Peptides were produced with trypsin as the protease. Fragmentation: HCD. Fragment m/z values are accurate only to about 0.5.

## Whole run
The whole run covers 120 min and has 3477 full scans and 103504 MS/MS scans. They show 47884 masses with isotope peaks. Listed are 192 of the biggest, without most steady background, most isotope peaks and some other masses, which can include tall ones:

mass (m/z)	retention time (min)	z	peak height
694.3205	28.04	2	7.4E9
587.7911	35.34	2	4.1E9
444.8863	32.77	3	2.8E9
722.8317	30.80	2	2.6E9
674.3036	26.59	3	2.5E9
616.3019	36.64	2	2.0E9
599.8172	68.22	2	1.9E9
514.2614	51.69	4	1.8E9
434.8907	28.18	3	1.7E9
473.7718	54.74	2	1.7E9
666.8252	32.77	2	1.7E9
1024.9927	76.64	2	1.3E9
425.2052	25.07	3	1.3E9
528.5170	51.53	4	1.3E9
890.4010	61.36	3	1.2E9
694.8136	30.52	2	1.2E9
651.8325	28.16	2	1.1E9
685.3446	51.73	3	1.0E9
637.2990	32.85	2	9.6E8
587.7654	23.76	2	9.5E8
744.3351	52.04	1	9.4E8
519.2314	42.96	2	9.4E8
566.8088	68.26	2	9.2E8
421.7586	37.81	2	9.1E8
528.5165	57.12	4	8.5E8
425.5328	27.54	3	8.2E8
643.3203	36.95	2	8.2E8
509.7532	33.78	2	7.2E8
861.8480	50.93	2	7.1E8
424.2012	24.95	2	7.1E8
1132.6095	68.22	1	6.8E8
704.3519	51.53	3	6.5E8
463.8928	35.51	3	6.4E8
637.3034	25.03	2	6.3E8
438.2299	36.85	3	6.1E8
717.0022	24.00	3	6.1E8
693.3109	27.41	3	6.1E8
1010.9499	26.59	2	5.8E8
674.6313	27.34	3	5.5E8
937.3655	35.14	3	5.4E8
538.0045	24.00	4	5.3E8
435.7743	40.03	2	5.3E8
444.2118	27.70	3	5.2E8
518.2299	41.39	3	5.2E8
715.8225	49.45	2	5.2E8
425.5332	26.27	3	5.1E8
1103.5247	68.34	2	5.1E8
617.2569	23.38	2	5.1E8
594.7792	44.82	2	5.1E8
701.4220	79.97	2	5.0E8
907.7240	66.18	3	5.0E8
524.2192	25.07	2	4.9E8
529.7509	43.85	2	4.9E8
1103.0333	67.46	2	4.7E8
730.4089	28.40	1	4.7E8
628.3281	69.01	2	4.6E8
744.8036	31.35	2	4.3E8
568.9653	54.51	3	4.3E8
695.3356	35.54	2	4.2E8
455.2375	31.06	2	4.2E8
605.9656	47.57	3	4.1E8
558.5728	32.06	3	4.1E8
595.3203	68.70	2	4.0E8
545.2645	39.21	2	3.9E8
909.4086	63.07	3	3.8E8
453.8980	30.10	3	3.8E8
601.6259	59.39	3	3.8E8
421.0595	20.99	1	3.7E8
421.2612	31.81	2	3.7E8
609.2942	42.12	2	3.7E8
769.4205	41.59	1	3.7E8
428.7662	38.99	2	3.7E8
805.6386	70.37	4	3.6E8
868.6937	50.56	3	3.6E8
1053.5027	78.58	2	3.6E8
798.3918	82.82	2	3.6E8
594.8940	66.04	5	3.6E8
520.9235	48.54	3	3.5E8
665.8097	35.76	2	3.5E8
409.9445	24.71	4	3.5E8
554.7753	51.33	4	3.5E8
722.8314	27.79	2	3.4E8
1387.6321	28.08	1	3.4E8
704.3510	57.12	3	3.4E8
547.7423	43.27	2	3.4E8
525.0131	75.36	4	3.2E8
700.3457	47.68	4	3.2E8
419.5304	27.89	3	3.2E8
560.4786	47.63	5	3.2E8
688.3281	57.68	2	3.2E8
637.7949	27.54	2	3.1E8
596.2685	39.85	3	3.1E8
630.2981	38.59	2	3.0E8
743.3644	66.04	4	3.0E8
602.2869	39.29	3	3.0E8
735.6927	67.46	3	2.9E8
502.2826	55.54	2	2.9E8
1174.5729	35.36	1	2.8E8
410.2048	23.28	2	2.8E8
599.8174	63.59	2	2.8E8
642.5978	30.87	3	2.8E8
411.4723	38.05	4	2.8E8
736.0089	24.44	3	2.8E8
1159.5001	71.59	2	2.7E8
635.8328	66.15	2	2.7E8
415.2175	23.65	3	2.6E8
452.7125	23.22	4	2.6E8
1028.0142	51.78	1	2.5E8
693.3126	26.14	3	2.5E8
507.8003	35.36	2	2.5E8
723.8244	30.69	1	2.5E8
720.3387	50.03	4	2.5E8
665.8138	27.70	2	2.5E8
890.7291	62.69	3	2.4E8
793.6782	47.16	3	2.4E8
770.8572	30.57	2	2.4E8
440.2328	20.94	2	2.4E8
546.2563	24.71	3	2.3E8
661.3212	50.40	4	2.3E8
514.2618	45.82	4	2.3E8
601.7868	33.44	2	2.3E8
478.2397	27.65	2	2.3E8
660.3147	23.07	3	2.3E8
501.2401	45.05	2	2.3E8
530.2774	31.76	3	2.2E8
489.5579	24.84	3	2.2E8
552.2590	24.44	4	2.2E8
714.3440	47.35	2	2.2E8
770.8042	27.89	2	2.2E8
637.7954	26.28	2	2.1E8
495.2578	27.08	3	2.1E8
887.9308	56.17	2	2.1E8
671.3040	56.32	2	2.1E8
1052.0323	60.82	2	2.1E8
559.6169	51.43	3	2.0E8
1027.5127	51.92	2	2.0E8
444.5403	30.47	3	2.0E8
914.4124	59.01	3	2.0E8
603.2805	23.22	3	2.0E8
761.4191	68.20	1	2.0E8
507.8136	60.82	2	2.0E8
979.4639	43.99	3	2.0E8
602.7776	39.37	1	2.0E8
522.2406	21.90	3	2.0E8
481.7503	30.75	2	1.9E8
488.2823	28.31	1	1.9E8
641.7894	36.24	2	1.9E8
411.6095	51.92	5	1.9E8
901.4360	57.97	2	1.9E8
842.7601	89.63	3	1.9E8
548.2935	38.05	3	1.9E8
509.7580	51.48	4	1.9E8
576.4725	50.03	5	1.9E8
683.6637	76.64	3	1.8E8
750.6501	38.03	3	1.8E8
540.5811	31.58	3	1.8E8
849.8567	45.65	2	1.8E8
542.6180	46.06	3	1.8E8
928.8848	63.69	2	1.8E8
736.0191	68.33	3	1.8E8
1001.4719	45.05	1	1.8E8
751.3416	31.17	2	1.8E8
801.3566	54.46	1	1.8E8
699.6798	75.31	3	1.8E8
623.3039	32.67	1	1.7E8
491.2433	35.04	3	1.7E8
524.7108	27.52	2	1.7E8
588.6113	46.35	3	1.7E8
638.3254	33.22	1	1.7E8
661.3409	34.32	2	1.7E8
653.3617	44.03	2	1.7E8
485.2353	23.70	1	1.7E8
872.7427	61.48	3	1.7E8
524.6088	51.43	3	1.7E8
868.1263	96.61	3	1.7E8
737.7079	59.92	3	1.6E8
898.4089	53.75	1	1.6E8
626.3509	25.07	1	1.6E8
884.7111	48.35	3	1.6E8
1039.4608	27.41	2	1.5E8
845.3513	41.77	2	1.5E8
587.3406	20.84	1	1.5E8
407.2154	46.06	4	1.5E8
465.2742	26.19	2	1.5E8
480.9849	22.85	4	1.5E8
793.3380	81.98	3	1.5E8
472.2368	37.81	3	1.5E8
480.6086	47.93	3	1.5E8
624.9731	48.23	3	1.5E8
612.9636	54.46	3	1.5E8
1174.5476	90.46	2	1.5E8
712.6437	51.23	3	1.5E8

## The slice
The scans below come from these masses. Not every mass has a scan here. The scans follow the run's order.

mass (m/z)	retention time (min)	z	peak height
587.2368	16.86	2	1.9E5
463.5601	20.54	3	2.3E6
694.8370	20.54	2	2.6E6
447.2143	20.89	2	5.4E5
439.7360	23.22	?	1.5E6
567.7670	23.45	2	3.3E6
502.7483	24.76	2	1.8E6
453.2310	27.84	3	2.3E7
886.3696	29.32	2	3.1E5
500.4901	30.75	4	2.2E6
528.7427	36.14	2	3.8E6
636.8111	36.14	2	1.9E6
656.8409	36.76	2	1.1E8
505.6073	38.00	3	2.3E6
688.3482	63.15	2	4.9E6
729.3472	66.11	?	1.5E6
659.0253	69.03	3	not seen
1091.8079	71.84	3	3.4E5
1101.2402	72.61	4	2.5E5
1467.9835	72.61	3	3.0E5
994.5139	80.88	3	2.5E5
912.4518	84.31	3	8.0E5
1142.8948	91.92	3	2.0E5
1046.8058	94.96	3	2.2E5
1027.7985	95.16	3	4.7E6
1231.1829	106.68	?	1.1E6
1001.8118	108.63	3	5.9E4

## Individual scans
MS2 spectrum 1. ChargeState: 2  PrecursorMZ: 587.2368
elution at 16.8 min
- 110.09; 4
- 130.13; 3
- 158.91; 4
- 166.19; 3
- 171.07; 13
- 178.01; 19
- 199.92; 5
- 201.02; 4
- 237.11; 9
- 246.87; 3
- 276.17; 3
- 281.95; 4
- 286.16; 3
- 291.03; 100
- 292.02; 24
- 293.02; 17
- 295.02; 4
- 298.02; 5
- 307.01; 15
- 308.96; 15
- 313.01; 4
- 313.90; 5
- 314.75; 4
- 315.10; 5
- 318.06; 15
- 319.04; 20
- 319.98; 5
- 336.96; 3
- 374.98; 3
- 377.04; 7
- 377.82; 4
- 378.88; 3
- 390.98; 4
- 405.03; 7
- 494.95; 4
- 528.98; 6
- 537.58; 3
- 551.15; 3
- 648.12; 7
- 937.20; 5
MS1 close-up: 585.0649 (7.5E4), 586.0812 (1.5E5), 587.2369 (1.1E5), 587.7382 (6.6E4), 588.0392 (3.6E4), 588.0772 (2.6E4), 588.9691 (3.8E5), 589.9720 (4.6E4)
Call: VHC(cam)EPC(cam)DEK
Certainty: 85%
Annotation: 390.98 is y3, 551.15 is y4, 648.12 is y5, 937.20 is y7, 537.58 is y8²⁺, 237.11 is b2, 110.09 is imm H

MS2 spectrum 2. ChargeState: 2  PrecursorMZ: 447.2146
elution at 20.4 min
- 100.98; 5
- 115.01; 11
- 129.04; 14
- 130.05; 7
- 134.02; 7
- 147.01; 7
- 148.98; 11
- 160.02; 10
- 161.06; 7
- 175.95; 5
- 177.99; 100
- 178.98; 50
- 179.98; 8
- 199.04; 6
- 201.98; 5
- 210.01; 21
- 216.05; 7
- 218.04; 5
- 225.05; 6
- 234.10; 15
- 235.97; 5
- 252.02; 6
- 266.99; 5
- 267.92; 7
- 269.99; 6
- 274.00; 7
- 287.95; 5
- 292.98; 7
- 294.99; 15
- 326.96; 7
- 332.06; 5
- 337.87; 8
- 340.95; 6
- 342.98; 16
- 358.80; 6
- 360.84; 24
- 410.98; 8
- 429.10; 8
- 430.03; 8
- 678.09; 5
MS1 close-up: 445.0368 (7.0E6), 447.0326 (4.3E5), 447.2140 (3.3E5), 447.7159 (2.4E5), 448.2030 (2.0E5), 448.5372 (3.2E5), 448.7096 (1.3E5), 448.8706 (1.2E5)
Call: TNSDELSK
Certainty: 60%
Annotation: 147.01 is y1, 234.10 is y2, 129.04 is y1-H2O, 199.04 is b2-NH3

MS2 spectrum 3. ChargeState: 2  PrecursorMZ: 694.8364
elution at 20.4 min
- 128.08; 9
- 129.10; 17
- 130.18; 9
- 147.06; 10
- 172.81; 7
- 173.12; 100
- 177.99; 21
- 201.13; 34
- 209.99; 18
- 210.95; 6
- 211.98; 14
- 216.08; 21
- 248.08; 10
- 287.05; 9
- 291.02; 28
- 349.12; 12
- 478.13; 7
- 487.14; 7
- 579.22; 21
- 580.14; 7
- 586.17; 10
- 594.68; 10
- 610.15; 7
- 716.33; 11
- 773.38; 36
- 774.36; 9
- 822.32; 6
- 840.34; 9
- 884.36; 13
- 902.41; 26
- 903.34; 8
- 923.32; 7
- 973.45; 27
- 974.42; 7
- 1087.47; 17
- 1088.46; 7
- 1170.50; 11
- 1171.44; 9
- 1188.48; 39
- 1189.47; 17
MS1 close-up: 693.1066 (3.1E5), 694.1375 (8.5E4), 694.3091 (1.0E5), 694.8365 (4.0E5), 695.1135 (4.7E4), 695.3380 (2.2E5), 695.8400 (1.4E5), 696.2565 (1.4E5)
Call: TVTNAEGHTETTK
Certainty: 99%
Annotation: 147.06 is y1, 248.08 is y2, 349.12 is y3, 478.13 is y4, 579.22 is y5, 716.33 is y6, 773.38 is y7, 902.41 is y8, 973.45 is y9, 1087.47 is y10, 1188.48 is y11, 594.68 is y11²⁺, 201.13 is b2, 487.14 is b5, 129.10 is y1-H2O, 884.36 is y8-H2O, 1170.50 is y11-H2O, 173.12 is a2, 580.14 is y5 isotope, 774.36 is y7 isotope, 903.34 is y8 isotope, 974.42 is y9 isotope, 1088.46 is y10 isotope, 1171.44 is y11-H2O isotope, 1189.47 is y11 isotope

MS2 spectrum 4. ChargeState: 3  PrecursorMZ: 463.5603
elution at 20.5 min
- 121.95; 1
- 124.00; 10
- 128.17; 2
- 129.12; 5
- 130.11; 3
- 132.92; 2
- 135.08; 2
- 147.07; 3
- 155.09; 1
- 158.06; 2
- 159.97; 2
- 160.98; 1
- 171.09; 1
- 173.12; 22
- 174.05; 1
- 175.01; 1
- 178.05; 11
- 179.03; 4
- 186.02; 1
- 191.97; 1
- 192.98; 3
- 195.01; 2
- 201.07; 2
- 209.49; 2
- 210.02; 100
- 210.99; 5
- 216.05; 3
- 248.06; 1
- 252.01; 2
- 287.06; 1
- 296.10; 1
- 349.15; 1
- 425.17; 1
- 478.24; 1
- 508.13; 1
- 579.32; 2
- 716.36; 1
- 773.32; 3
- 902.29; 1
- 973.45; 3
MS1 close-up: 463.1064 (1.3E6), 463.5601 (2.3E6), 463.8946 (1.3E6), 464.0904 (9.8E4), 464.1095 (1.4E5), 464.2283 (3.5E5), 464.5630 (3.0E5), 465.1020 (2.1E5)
Same neutral mass as scan 3, at another charge and at about the same time. Shared peaks include that scan's b2, y1, y5, y6, y7 and y9.
Call: TVTNAEGHTETTK
Certainty: 99%
Annotation: 147.07 is y1, 579.32 is y5, 716.36 is y6, 773.32 is y7, 973.45 is y9, 201.07 is b2, 129.12 is y1-H2O, 173.12 is a2

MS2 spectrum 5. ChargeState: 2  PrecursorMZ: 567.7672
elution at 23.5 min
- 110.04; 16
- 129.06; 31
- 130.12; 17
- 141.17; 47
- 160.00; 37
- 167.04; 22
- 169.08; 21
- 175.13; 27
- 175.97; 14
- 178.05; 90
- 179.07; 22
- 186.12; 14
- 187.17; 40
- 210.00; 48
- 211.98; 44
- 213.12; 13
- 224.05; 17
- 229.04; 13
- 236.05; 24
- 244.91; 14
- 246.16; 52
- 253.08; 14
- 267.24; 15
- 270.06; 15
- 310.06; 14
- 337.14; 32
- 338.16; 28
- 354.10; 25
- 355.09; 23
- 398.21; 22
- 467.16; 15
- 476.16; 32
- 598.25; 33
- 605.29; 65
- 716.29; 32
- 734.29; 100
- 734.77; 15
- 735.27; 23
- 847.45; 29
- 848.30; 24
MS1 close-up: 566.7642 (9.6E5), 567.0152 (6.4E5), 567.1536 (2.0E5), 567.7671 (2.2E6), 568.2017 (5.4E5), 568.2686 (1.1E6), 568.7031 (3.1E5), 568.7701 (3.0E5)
Call: EGTLEETEAR
Certainty: 99%
Annotation: 175.13 is y1, 246.16 is y2, 476.16 is y4, 605.29 is y5, 734.29 is y6, 847.45 is y7, 187.17 is b2, 229.04 is y2-NH3, 169.08 is b2-H2O, 270.06 is b3-H2O

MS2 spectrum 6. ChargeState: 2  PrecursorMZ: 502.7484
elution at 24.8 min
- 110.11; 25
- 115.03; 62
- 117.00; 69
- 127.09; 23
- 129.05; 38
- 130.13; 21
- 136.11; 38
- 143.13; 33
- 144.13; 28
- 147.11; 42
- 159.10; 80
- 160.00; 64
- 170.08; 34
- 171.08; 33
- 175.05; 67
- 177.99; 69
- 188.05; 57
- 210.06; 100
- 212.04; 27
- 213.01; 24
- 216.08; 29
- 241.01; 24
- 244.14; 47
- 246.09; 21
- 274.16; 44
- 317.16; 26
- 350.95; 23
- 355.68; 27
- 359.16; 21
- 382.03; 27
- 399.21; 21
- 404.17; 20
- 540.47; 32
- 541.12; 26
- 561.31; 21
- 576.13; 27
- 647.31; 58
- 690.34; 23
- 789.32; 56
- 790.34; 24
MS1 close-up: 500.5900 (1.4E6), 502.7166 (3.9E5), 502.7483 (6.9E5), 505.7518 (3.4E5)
Call: no reliable match

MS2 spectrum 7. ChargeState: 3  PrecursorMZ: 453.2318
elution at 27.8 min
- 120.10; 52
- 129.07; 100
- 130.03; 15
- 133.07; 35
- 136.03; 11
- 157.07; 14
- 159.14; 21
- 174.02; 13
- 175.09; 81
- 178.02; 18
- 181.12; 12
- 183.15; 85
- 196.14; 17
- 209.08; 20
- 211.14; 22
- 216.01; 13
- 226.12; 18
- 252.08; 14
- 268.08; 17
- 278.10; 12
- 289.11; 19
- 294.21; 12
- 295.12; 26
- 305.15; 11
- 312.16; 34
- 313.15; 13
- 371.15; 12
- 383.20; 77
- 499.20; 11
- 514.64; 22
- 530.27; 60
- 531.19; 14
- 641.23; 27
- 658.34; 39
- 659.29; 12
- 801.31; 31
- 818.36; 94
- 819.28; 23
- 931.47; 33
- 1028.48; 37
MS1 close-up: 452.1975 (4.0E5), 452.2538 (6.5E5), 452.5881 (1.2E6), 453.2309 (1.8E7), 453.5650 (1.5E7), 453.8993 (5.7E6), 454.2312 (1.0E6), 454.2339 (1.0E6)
Call: NSKPIC(cam)QFAHR
Certainty: 99%
Annotation: 175.09 is y1, 312.16 is y2, 383.20 is y3, 530.27 is y4, 658.34 is y5, 818.36 is y6, 931.47 is y7, 1028.48 is y8, 294.21 is y2-H2O, 295.12 is y2-NH3, 174.02 is a2, 157.07 is y1-H2O or y2²⁺, 514.64 is y8²⁺ or b9-H2O²⁺, 120.10 is imm F, 531.19 is y4 isotope, 659.29 is y5 isotope, 819.28 is y6 isotope

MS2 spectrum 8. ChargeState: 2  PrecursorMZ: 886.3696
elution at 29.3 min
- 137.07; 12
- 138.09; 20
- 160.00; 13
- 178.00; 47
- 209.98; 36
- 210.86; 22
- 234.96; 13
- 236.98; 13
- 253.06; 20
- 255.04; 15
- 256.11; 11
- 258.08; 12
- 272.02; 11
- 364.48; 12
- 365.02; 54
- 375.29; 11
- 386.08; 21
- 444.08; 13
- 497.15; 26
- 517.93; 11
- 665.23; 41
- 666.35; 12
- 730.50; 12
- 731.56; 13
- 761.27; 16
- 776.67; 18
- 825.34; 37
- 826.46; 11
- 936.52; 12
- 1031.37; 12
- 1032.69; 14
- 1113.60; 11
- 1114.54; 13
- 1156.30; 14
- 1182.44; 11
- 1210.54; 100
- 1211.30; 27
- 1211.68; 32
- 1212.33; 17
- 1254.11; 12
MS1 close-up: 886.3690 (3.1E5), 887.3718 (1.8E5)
Call: QDC(cam)SAPC(cam)QC(cam)PAGPAPR
Certainty: 90%
Annotation: 272.02 is y2, 497.15 is y5, 665.23 is y7, 825.34 is y8, 1113.60 is y10, 1210.54 is y11, 255.04 is y2-NH3, 386.08 is b3-H2O, 666.35 is y7 isotope, 826.46 is y8 isotope

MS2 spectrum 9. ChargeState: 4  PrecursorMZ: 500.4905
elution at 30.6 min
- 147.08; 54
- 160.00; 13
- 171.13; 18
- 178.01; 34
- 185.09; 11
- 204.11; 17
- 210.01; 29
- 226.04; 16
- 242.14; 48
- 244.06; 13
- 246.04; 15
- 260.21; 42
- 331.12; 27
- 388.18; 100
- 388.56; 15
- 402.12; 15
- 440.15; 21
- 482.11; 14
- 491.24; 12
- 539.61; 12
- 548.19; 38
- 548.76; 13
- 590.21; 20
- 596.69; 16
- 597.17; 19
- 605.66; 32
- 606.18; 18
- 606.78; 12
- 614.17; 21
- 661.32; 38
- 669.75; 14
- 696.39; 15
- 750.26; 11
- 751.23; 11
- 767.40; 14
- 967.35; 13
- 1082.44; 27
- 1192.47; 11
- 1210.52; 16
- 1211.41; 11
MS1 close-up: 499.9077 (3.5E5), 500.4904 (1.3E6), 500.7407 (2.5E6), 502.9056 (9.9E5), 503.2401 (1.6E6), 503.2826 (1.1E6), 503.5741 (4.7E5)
Call: KPLNHC(cam)ETDDQC(cam)IGALK
Certainty: 99%
Annotation: 147.08 is y1, 260.21 is y2, 331.12 is y3, 388.18 is y4, 661.32 is y6, 226.04 is b2, 590.21 is b5, 750.26 is b6, 440.15 is b7²⁺, 548.19 is b9²⁺, 1210.52 is b10, 605.66 is b10²⁺, 669.75 is b11²⁺, 242.14 is y2-H2O, 696.39 is y12-H2O²⁺, 1192.47 is b10-H2O, 596.69 is b10-H2O²⁺, 1211.41 is b10 isotope

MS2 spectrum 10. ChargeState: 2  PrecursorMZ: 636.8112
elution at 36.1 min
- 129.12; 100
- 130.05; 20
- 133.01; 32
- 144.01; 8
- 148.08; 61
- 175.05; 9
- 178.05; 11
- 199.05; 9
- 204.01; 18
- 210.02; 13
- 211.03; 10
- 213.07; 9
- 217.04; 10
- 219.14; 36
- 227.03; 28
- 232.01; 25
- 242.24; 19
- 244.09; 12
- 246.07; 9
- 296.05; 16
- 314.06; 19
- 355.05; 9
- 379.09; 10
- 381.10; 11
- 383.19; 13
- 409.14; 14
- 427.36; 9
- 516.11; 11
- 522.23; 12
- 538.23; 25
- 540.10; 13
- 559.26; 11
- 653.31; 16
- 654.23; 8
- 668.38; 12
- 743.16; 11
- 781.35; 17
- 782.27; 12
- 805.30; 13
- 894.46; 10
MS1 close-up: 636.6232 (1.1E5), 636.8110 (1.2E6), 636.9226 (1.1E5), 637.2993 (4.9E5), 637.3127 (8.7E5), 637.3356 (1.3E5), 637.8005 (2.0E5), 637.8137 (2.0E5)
Call: LKPEPDTLC(cam)AE
Certainty: 99%
Annotation: 148.08 is y1, 219.14 is y2, 379.09 is y3, 805.30 is y7, 242.24 is b2, 781.35 is b7, 894.46 is b8

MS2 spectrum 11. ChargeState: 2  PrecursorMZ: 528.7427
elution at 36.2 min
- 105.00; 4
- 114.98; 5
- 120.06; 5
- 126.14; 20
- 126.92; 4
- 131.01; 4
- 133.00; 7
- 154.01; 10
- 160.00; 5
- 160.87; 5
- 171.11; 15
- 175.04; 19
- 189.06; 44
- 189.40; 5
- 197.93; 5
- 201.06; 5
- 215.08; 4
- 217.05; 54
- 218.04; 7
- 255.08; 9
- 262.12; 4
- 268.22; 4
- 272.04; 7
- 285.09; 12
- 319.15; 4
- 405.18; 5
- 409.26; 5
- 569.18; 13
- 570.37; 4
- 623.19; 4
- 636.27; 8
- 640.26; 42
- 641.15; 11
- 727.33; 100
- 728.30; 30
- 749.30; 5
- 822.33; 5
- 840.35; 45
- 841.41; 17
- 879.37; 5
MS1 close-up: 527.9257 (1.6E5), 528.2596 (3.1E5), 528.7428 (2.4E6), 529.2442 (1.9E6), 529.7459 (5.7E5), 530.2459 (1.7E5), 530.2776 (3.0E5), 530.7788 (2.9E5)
Call: SELSAC(cam)FSR
Certainty: 99%
Annotation: 175.04 is y1, 262.12 is y2, 409.26 is y3, 569.18 is y4, 285.09 is y4²⁺, 640.26 is y5, 727.33 is y6, 840.35 is y7, 217.05 is b2, 623.19 is y5-NH3, 822.33 is y7-H2O, 189.06 is a2, 120.06 is imm F, 570.37 is y4 isotope, 641.15 is y5 isotope, 728.30 is y6 isotope, 841.41 is y7 isotope

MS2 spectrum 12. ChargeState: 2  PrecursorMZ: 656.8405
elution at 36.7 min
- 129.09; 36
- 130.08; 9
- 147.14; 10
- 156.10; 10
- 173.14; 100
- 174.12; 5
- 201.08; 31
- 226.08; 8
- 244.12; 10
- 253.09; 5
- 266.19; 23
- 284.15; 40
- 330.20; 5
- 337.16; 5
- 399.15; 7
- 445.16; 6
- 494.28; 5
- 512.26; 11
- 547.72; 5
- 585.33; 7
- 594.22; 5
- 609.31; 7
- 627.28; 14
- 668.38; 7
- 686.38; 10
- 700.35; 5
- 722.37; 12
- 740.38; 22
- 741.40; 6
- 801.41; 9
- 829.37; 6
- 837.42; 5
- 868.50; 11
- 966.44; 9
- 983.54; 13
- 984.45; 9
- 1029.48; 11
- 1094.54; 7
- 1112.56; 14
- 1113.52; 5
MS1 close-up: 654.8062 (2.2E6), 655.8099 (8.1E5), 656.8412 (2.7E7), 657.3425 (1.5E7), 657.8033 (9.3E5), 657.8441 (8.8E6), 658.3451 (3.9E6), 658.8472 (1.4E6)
Call: SLEDKLDLDHK
Certainty: 99%
Annotation: 147.14 is y1, 284.15 is y2, 399.15 is y3, 512.26 is y4, 627.28 is y5, 740.38 is y6, 868.50 is y7, 983.54 is y8, 1112.56 is y9, 201.08 is b2, 330.20 is b3, 445.16 is b4, 686.38 is b6, 801.41 is b7, 1029.48 is b9, 129.09 is y1-H2O, 266.19 is y2-H2O, 494.28 is y4-H2O, 609.31 is y5-H2O, 722.37 is y6-H2O, 966.44 is y8-NH3, 1094.54 is y9-H2O, 668.38 is b6-H2O, 173.14 is a2, 741.40 is y6 isotope, 984.45 is y8 isotope, 1113.52 is y9 isotope

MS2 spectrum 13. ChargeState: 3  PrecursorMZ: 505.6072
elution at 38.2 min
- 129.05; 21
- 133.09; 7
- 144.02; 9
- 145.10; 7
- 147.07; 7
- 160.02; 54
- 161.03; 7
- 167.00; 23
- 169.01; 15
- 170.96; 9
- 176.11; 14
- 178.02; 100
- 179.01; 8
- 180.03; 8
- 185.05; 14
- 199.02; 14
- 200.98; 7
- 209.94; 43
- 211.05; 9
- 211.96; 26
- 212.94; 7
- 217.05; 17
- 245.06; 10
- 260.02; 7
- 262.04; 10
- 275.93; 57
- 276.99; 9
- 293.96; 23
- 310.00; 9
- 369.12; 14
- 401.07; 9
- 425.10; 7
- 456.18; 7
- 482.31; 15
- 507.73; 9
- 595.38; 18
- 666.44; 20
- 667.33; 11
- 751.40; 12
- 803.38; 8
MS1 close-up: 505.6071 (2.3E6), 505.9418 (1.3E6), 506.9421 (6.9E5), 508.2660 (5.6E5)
Call: DEEKPLHALLHGR
Certainty: 99%
Annotation: 369.12 is y3, 482.31 is y4, 595.38 is y5, 666.44 is y6, 803.38 is y7, 245.06 is b2, 425.10 is b7²⁺, 217.05 is a2, 667.33 is y6 isotope

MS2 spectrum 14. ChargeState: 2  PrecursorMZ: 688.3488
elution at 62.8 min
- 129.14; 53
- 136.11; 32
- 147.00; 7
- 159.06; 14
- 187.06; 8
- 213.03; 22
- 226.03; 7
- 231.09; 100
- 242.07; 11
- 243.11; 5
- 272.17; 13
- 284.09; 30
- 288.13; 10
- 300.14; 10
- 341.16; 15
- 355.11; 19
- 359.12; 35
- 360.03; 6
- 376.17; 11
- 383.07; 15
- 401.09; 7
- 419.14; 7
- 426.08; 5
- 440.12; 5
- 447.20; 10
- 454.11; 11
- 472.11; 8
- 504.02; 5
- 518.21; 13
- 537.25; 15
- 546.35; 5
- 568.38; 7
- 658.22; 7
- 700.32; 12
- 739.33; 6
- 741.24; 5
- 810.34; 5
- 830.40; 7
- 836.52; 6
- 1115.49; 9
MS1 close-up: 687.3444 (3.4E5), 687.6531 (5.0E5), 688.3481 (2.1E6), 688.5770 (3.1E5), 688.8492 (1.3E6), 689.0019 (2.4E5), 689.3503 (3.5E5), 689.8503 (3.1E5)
Call: YPDAVATWLKPD
Certainty: 99%
Annotation: 231.09 is y2, 359.12 is y3, 472.11 is y4, 658.22 is y5, 830.40 is y7, 1115.49 is y10, 376.17 is b3, 447.20 is b4, 546.35 is b5, 213.03 is y2-H2O, 341.16 is y3-H2O, 741.24 is y6-H2O, 700.32 is b7-H2O, 419.14 is a4, 518.21 is a5, 159.06 is imm W, 360.03 is y3 isotope

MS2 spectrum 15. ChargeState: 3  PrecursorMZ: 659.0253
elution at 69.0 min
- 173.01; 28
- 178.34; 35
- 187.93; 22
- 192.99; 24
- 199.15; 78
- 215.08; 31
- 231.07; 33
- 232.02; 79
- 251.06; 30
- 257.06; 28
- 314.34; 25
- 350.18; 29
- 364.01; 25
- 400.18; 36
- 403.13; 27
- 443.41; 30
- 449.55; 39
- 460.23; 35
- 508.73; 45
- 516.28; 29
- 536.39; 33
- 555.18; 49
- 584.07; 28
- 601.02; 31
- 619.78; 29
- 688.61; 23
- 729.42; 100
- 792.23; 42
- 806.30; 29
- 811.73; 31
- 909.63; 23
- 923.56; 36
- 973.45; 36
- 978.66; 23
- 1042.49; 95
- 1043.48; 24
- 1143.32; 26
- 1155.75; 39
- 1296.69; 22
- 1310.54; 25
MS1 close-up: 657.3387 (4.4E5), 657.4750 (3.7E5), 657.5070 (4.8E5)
Call: AGQDVVLHLPTDGVILDGR
Certainty: 90%
Annotation: 232.02 is y2, 460.23 is y4, 729.42 is y7, 1042.49 is y10, 1155.75 is y11, 257.06 is b3, 516.28 is b10²⁺, 215.08 is y2-NH3, 1043.48 is y10 isotope

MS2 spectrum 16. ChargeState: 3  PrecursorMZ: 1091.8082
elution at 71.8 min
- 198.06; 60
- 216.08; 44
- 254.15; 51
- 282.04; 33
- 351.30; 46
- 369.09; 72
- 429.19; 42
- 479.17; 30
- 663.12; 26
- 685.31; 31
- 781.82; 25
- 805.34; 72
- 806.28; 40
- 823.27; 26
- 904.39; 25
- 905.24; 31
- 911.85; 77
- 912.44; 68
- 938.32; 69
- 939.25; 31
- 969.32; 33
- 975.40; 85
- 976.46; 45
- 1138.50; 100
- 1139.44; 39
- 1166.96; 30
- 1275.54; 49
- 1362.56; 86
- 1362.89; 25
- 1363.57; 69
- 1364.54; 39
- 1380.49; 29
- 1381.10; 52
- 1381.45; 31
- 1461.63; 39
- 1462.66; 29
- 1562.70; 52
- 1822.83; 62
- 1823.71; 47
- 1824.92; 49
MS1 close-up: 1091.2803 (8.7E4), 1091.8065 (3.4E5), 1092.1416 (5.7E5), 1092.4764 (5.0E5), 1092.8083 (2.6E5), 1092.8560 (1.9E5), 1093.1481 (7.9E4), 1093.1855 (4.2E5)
Call: QGLSQPTDDSC(cam)FDPYTVSHYAVGEEWER
Certainty: 90%
Annotation: 805.34 is y6, 904.39 is y7, 975.40 is y8, 1138.50 is y9, 1275.54 is y10, 1362.56 is y11, 1461.63 is y12, 1562.70 is y13, 781.82 is y13²⁺, 1822.83 is y15, 911.85 is y15²⁺, 969.32 is y16²⁺, 1166.96 is y19²⁺, 1380.49 is y23²⁺, 806.28 is y6 isotope, 976.46 is y8 isotope, 1139.44 is y9 isotope, 1462.66 is y12 isotope, 1823.71 is y15 isotope

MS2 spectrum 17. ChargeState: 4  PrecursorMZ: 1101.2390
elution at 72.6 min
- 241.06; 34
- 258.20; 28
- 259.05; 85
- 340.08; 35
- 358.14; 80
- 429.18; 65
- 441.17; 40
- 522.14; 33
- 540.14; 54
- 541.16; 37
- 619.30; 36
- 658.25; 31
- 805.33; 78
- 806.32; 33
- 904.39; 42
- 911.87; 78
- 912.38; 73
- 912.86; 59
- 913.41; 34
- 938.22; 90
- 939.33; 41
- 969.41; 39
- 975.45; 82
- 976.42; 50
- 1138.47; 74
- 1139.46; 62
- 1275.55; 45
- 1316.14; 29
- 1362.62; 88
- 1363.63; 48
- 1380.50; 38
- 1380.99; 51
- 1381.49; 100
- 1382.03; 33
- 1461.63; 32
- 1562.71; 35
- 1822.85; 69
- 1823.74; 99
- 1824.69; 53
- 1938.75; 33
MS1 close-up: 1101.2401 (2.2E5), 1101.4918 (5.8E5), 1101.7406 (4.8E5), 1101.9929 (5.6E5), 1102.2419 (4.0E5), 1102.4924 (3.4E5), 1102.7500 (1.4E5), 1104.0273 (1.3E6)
Against scan 16, this peptide measures about 1128.52 Da heavier. The peaks in common include that scan's y8, y9, y10, y11, y12, y13, y15 and y15²⁺.
Call: EEVVTVGNSVDQGLSQPTDDSC(cam)FDPYTVSHYAVGEEWER
Certainty: 90%
Annotation: 619.30 is y4, 805.33 is y6, 904.39 is y7, 975.45 is y8, 1138.47 is y9, 1275.55 is y10, 1362.62 is y11, 1461.63 is y12, 1562.71 is y13, 1822.85 is y15, 911.87 is y15²⁺, 1380.99 is y23²⁺, 1316.14 is y35³⁺, 259.05 is b2, 358.14 is b3, 241.06 is b2-H2O, 340.08 is b3-H2O, 969.41 is b19-H2O²⁺ or y16²⁺, 806.32 is y6 isotope, 976.42 is y8 isotope, 1139.46 is y9 isotope, 1363.63 is y11 isotope

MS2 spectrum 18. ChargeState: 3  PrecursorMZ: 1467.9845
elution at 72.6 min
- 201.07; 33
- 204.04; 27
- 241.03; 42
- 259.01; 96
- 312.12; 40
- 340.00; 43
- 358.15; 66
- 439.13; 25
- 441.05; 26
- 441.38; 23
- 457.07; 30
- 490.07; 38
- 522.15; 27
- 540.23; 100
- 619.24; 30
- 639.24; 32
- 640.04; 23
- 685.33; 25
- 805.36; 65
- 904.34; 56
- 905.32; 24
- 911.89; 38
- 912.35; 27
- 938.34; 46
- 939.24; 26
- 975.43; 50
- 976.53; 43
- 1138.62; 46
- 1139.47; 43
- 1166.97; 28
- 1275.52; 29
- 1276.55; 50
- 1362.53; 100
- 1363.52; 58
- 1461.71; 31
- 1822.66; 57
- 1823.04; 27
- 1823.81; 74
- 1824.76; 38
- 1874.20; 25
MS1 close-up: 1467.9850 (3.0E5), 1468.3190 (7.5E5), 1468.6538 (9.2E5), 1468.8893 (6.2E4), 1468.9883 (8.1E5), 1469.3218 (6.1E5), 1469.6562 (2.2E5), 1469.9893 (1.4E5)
The same neutral mass as scan 17, at another charge and at about the same time. Shared peaks include scan 17's y7, y8, y9, y10, y11, y12, y15 and y15²⁺.
Call: EEVVTVGNSVDQGLSQPTDDSC(cam)FDPYTVSHYAVGEEWER
Certainty: 90%
Annotation: 490.07 is y3, 619.24 is y4, 805.36 is y6, 904.34 is y7, 975.43 is y8, 1138.62 is y9, 1275.52 is y10, 1362.53 is y11, 1461.71 is y12, 1822.66 is y15, 911.89 is y15²⁺, 1166.97 is y19²⁺, 259.01 is b2, 358.15 is b3, 457.07 is b4, 241.03 is b2-H2O, 439.13 is b4-H2O, 540.23 is b5-H2O, 639.24 is b6-H2O, 1823.81 is b18-NH3, 905.32 is y7 isotope, 1363.52 is y11 isotope, 1824.76 is b18-NH3 isotope

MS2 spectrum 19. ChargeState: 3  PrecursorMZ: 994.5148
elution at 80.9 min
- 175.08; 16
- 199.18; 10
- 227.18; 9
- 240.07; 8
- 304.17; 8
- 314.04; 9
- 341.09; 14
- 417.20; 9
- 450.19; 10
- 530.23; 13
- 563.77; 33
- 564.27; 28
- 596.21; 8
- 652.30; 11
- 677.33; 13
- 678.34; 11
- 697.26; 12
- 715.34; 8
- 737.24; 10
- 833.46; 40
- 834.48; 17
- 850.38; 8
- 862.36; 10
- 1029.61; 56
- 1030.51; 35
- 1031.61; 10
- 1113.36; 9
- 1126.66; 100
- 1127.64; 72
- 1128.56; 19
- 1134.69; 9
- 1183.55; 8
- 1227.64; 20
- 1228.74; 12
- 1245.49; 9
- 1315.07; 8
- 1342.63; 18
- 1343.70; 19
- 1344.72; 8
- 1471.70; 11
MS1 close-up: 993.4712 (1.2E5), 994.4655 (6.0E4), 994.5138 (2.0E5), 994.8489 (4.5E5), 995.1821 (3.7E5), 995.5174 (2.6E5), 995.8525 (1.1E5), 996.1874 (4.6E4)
Call: EKETQVFYSITGQGADTPPVGVFIIER
Certainty: 99%
Annotation: 175.08 is y1, 304.17 is y2, 417.20 is y3, 530.23 is y4, 677.33 is y5, 833.46 is y7, 1029.61 is y9, 1126.66 is y10, 563.77 is y10²⁺, 1227.64 is y11, 1342.63 is y12, 1183.55 is y22²⁺, 715.34 is b6, 862.36 is b7, 240.07 is b2-H2O, 697.26 is b6-H2O, 834.48 is y7 isotope, 1030.51 is y9 isotope, 1127.64 is y10 isotope, 1228.74 is y11 isotope, 1343.70 is y12 isotope

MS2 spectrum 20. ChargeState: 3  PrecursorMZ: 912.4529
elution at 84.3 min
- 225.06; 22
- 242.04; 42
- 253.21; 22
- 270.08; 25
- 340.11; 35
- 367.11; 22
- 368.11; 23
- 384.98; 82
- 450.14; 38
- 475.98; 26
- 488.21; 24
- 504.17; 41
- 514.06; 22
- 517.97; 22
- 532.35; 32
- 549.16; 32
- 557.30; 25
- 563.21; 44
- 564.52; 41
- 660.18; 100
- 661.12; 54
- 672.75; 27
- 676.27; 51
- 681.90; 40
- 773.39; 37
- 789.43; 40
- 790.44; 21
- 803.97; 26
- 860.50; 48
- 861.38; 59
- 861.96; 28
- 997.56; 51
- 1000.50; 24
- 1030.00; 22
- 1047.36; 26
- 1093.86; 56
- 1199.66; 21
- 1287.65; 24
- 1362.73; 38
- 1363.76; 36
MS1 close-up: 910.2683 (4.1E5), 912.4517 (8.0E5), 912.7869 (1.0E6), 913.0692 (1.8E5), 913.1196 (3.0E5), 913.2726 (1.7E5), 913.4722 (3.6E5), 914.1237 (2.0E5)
Call: D(cam)PDFQILEDGSVYTTHAILLSSEK
Certainty: 35%
Could also be: (cam)-DPDFQILEDGSVYTTHAILLSSEK - 30%
These differ only in where the modification sits.
Annotation (top candidate): 450.14 is y4, 563.21 is y5, 676.27 is y6, 789.43 is y7, 860.50 is y8, 997.56 is y9, 1199.66 is y11, 1362.73 is y12, 681.90 is y12²⁺, 488.21 is y13³⁺, 270.08 is b2, 384.98 is b3, 532.35 is b4, 660.18 is b5, 773.39 is b6, 672.75 is y12-H2O²⁺, 367.11 is b3-H2O, 368.11 is b3-NH3, 514.06 is b4-H2O, 242.04 is a2, 661.12 is b5 isotope, 790.44 is y7 isotope, 1363.76 is y12 isotope

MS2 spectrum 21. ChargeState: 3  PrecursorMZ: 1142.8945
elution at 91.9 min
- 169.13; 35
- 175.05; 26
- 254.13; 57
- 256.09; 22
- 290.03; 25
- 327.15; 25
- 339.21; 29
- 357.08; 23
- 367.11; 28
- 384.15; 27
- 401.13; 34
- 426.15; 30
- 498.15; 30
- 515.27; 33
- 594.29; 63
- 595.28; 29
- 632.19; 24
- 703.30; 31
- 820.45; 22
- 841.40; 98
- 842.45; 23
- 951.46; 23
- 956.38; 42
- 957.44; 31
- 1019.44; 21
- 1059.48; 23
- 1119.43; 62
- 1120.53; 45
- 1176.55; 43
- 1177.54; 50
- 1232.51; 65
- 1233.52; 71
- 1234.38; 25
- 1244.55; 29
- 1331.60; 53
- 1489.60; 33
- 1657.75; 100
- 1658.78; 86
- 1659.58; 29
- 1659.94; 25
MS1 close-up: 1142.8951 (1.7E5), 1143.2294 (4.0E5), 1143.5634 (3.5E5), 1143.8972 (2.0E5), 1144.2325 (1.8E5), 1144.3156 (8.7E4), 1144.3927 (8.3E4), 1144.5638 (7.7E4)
Call: EC(cam)VGFGAVQEVPVGLVQPASAVLYDYYNPER
Certainty: 90%
Annotation: 175.05 is y1, 401.13 is y3, 515.27 is y4, 841.40 is y6, 956.38 is y7, 1119.43 is y8, 1232.51 is y9, 1331.60 is y10, 1489.60 is y12, 1657.75 is y14, 290.03 is b2, 820.45 is b8, 1176.55 is b11, 384.15 is y3-NH3, 498.15 is y4-NH3, 632.19 is b6-H2O, 703.30 is b7-H2O, 1059.48 is b10-H2O, 1019.44 is y18-NH3²⁺ or y18-H2O²⁺, 842.45 is y6 isotope, 957.44 is y7 isotope, 1120.53 is y8 isotope, 1658.78 is y14 isotope

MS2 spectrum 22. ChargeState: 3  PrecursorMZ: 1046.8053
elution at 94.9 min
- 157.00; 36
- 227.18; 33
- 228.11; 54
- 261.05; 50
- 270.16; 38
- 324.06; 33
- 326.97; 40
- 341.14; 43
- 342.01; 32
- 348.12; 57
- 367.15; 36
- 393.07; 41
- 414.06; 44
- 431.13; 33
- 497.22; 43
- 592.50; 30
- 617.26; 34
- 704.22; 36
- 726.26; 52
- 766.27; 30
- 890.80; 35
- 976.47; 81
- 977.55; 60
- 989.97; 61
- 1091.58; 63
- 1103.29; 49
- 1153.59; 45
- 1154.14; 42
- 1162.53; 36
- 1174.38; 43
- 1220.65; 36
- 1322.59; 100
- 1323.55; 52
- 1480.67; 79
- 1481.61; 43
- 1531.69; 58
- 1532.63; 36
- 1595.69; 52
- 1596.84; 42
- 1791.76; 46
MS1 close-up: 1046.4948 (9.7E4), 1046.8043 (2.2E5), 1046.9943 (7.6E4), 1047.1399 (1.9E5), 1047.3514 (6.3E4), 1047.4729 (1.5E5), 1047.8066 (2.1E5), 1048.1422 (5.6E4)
Call: NSGDGC(cam)LESQLSVFLDEIC(cam)H(cam)ETELSNK
Certainty: 20%
Could also be: NSGDGC(cam)LESQLSVFLDEIC(cam)HETE(cam)LSNK - 5%; NSGDGC(cam)LESQLSVFLDEIC(cam)HE(cam)TELSNK - 5%
These differ only in where the modification sits.
Annotation (top candidate): 261.05 is y2, 348.12 is y3, 1174.38 is y9, 1531.69 is y12, 766.27 is y12²⁺, 1791.76 is y14, 1153.59 is y19²⁺, 431.13 is b5, 704.22 is b7, 1532.63 is y12 isotope

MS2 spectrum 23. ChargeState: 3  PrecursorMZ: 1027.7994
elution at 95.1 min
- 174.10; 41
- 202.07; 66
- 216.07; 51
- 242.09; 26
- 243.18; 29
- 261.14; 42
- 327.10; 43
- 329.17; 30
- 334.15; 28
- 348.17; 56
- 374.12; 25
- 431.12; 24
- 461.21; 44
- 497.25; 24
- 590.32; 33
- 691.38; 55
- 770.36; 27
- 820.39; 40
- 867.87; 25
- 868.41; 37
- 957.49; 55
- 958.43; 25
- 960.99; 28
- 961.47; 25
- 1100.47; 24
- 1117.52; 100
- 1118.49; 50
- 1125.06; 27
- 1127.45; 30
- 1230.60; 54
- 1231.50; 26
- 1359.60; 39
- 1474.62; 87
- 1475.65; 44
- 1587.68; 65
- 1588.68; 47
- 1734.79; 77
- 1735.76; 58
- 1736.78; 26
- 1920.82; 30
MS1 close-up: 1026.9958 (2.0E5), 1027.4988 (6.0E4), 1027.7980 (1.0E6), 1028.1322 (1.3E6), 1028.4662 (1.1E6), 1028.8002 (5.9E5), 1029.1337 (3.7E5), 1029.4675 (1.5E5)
Call: NSGDGC(cam)LESQLSVFLDEIC(cam)HETELSNK
Certainty: 99%
Annotation: 261.14 is y2, 348.17 is y3, 461.21 is y4, 590.32 is y5, 691.38 is y6, 820.39 is y7, 957.49 is y8, 1117.52 is y9, 1230.60 is y10, 1359.60 is y11, 1474.62 is y12, 1587.68 is y13, 1734.79 is y14, 867.87 is y14²⁺, 1920.82 is y16, 960.99 is y16²⁺, 1125.06 is y19²⁺, 202.07 is b2, 374.12 is b4, 431.12 is b5, 216.07 is b5²⁺, 243.18 is y2-H2O, 1100.47 is y9-NH3, 242.09 is b3-NH3, 174.10 is a2, 958.43 is y8 isotope, 1118.49 is y9 isotope, 1475.65 is y12 isotope, 1588.68 is y13 isotope, 1735.76 is y14 isotope

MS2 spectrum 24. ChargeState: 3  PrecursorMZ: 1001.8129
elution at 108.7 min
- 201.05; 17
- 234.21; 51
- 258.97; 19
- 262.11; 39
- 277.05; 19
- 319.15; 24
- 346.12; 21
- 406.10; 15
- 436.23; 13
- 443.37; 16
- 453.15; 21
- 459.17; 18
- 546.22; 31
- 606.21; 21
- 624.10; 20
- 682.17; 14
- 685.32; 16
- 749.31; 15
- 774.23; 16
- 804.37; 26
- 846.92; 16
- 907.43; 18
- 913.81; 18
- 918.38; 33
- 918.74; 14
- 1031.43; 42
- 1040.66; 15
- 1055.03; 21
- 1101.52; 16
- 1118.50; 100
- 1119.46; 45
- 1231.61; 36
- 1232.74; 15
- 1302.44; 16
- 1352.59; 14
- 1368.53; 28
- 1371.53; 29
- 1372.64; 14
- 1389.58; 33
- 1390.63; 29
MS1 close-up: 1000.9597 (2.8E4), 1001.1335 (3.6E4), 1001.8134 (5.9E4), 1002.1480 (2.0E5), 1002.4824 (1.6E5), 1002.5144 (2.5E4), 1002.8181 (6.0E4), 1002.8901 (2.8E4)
Call: (cam)-GFGYAEFEDLDSLLSALSLNEESLGNR
Certainty: 55%
Annotation: 346.12 is y3, 459.17 is y4, 546.22 is y5, 804.37 is y7, 918.38 is y8, 1031.43 is y9, 1118.50 is y10, 1231.61 is y11, 1389.58 is y13, 262.11 is b2, 319.15 is b3, 277.05 is b5²⁺, 682.17 is b6, 1101.52 is y10-NH3, 234.21 is a2, 1371.53 is y25²⁺ or b12-NH3, 1119.46 is y10 isotope, 1232.74 is y11 isotope, 1390.63 is y13 isotope

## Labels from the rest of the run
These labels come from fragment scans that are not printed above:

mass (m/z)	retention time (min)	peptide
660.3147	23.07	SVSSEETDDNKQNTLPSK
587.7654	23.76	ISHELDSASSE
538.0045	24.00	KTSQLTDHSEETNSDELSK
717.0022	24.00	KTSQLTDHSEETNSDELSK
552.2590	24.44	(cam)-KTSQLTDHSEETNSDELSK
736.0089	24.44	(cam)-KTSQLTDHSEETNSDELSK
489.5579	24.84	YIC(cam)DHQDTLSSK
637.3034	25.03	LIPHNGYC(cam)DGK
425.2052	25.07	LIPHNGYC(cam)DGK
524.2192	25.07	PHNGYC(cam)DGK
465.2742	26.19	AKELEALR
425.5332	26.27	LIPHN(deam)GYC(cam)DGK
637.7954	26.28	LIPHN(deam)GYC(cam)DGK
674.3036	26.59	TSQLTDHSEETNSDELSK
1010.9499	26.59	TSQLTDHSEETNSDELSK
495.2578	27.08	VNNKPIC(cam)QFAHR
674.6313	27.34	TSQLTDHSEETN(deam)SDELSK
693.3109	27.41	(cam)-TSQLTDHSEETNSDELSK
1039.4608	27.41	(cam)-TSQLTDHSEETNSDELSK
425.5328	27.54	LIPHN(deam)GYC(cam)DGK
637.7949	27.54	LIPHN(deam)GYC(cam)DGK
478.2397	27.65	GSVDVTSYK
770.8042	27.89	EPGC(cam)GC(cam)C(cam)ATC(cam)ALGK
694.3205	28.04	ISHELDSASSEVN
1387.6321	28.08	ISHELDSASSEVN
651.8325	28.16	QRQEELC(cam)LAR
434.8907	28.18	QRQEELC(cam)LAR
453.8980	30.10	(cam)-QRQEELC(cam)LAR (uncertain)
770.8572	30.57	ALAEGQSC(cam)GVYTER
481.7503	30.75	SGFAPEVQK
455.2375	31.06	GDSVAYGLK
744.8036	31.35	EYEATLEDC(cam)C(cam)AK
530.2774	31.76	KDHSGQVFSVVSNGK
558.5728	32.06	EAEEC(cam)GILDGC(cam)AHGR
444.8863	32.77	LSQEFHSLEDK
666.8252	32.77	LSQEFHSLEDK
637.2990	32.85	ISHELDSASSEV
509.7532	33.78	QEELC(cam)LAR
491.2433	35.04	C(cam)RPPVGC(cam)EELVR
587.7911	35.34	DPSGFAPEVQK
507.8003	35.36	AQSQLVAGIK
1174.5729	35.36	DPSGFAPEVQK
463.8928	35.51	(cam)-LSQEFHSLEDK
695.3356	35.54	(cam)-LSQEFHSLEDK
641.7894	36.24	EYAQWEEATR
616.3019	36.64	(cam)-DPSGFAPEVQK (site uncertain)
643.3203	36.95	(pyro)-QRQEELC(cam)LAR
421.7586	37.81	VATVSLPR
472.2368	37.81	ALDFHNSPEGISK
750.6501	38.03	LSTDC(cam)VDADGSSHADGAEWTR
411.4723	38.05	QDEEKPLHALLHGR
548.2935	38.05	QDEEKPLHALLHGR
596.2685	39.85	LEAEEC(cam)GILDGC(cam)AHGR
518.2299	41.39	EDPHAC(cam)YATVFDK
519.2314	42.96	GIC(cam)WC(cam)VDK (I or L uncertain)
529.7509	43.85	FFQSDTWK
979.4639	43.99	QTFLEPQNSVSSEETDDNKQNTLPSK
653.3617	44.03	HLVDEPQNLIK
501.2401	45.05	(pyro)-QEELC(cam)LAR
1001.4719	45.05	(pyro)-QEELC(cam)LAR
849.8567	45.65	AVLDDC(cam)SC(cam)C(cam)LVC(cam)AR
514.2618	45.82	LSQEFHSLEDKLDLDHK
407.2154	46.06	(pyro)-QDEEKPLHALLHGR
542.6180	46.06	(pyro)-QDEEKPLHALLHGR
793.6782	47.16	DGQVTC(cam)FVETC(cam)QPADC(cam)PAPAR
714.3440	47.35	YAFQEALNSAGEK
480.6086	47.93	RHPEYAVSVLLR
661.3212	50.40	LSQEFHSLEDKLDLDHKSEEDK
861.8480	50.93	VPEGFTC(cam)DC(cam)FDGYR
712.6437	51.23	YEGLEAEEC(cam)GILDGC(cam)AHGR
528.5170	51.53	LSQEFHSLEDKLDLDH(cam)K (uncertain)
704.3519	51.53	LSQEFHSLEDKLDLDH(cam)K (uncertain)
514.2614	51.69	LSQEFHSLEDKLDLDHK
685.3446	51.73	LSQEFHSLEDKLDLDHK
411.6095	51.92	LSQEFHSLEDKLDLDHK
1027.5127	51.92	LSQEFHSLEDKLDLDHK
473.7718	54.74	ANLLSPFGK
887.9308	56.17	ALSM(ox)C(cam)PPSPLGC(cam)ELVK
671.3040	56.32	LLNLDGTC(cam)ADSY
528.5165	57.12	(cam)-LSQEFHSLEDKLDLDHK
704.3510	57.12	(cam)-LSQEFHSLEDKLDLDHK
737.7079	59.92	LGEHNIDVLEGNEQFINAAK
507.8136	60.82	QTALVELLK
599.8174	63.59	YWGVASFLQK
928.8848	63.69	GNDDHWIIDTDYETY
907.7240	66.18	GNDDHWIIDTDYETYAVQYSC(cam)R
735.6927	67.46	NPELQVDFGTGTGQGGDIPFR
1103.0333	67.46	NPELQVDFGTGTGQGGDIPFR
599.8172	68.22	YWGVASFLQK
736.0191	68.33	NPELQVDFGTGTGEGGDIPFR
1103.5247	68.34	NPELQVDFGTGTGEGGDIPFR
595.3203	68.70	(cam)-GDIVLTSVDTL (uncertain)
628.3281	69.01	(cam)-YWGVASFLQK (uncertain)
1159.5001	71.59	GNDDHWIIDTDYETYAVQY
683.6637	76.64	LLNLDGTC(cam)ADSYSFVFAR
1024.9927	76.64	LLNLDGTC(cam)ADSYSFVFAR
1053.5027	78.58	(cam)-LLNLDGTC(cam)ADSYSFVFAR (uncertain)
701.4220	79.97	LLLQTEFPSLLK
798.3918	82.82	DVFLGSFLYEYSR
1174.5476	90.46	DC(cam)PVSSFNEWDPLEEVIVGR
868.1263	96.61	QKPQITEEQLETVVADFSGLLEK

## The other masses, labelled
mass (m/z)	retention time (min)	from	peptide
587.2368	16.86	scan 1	VHC(cam)EPC(cam)DEK
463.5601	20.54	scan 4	TVTNAEGHTETTK
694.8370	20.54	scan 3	TVTNAEGHTETTK
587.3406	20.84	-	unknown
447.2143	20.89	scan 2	TNSDELSK (uncertain)
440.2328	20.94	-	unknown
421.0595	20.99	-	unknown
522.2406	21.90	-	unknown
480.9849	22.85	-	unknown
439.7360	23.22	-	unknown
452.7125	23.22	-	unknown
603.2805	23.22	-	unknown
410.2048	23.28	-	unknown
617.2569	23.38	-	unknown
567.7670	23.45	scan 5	EGTLEETEAR
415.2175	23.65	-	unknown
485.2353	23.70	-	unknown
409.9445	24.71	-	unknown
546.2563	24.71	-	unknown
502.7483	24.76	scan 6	unknown
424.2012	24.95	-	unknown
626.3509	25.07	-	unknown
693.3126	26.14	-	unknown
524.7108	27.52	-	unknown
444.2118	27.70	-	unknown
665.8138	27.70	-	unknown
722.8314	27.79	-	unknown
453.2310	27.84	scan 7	NSKPIC(cam)QFAHR
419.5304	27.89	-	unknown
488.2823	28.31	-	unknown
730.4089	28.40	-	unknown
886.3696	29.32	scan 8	QDC(cam)SAPC(cam)QC(cam)PAGPAPR
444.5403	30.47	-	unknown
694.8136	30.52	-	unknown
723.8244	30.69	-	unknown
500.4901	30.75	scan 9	KPLNHC(cam)ETDDQC(cam)IGALK
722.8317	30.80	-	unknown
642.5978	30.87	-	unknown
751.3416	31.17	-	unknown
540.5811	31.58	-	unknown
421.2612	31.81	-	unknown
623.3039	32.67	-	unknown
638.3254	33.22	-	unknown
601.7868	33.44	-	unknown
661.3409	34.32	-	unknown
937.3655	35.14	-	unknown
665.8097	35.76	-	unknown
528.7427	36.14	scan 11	SELSAC(cam)FSR
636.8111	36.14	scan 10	LKPEPDTLC(cam)AE
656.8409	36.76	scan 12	SLEDKLDLDHK
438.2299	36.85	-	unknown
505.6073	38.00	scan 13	DEEKPLHALLHGR
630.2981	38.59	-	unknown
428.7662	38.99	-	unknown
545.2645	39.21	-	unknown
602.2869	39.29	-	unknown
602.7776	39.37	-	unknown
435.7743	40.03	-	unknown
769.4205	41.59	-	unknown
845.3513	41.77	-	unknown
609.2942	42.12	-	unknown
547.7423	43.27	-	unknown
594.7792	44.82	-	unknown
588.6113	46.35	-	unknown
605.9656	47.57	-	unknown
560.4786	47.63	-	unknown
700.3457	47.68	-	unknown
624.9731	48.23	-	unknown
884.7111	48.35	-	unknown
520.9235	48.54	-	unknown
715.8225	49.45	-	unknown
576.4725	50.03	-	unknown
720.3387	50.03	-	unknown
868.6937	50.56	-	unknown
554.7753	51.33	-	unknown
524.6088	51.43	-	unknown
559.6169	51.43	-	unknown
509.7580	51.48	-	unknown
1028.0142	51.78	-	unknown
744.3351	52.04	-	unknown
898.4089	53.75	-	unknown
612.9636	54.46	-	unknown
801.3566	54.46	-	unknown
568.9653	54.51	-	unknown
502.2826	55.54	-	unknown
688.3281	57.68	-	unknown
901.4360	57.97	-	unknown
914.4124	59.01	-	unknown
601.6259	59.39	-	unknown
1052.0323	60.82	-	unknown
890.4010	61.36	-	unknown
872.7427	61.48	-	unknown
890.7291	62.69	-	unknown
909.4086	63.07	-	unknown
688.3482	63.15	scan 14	YPDAVATWLKPD
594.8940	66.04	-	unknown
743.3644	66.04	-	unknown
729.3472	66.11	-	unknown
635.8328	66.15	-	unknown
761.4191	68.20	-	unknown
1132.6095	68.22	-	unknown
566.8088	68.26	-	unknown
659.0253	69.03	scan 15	AGQDVVLHLPTDGVILDGR
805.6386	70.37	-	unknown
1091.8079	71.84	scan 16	QGLSQPTDDSC(cam)FDPYTVSHYAVGEEWER
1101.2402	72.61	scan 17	EEVVTVGNSVDQGLSQPTDDSC(cam)FDPYTVSHYAVGEEWER
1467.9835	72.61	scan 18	EEVVTVGNSVDQGLSQPTDDSC(cam)FDPYTVSHYAVGEEWER
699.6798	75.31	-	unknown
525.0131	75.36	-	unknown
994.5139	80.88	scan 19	EKETQVFYSITGQGADTPPVGVFIIER
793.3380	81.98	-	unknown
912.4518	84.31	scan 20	D(cam)PDFQILEDGSVYTTHAILLSSEK (only a guess)
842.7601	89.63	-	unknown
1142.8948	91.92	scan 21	EC(cam)VGFGAVQEVPVGLVQPASAVLYDYYNPER
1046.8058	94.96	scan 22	NSGDGC(cam)LESQLSVFLDEIC(cam)H(cam)ETELSNK (only a guess)
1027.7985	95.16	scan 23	NSGDGC(cam)LESQLSVFLDEIC(cam)HETELSNK
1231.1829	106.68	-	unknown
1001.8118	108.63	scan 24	(cam)-GFGYAEFEDLDSLLSALSLNEESLGNR (uncertain)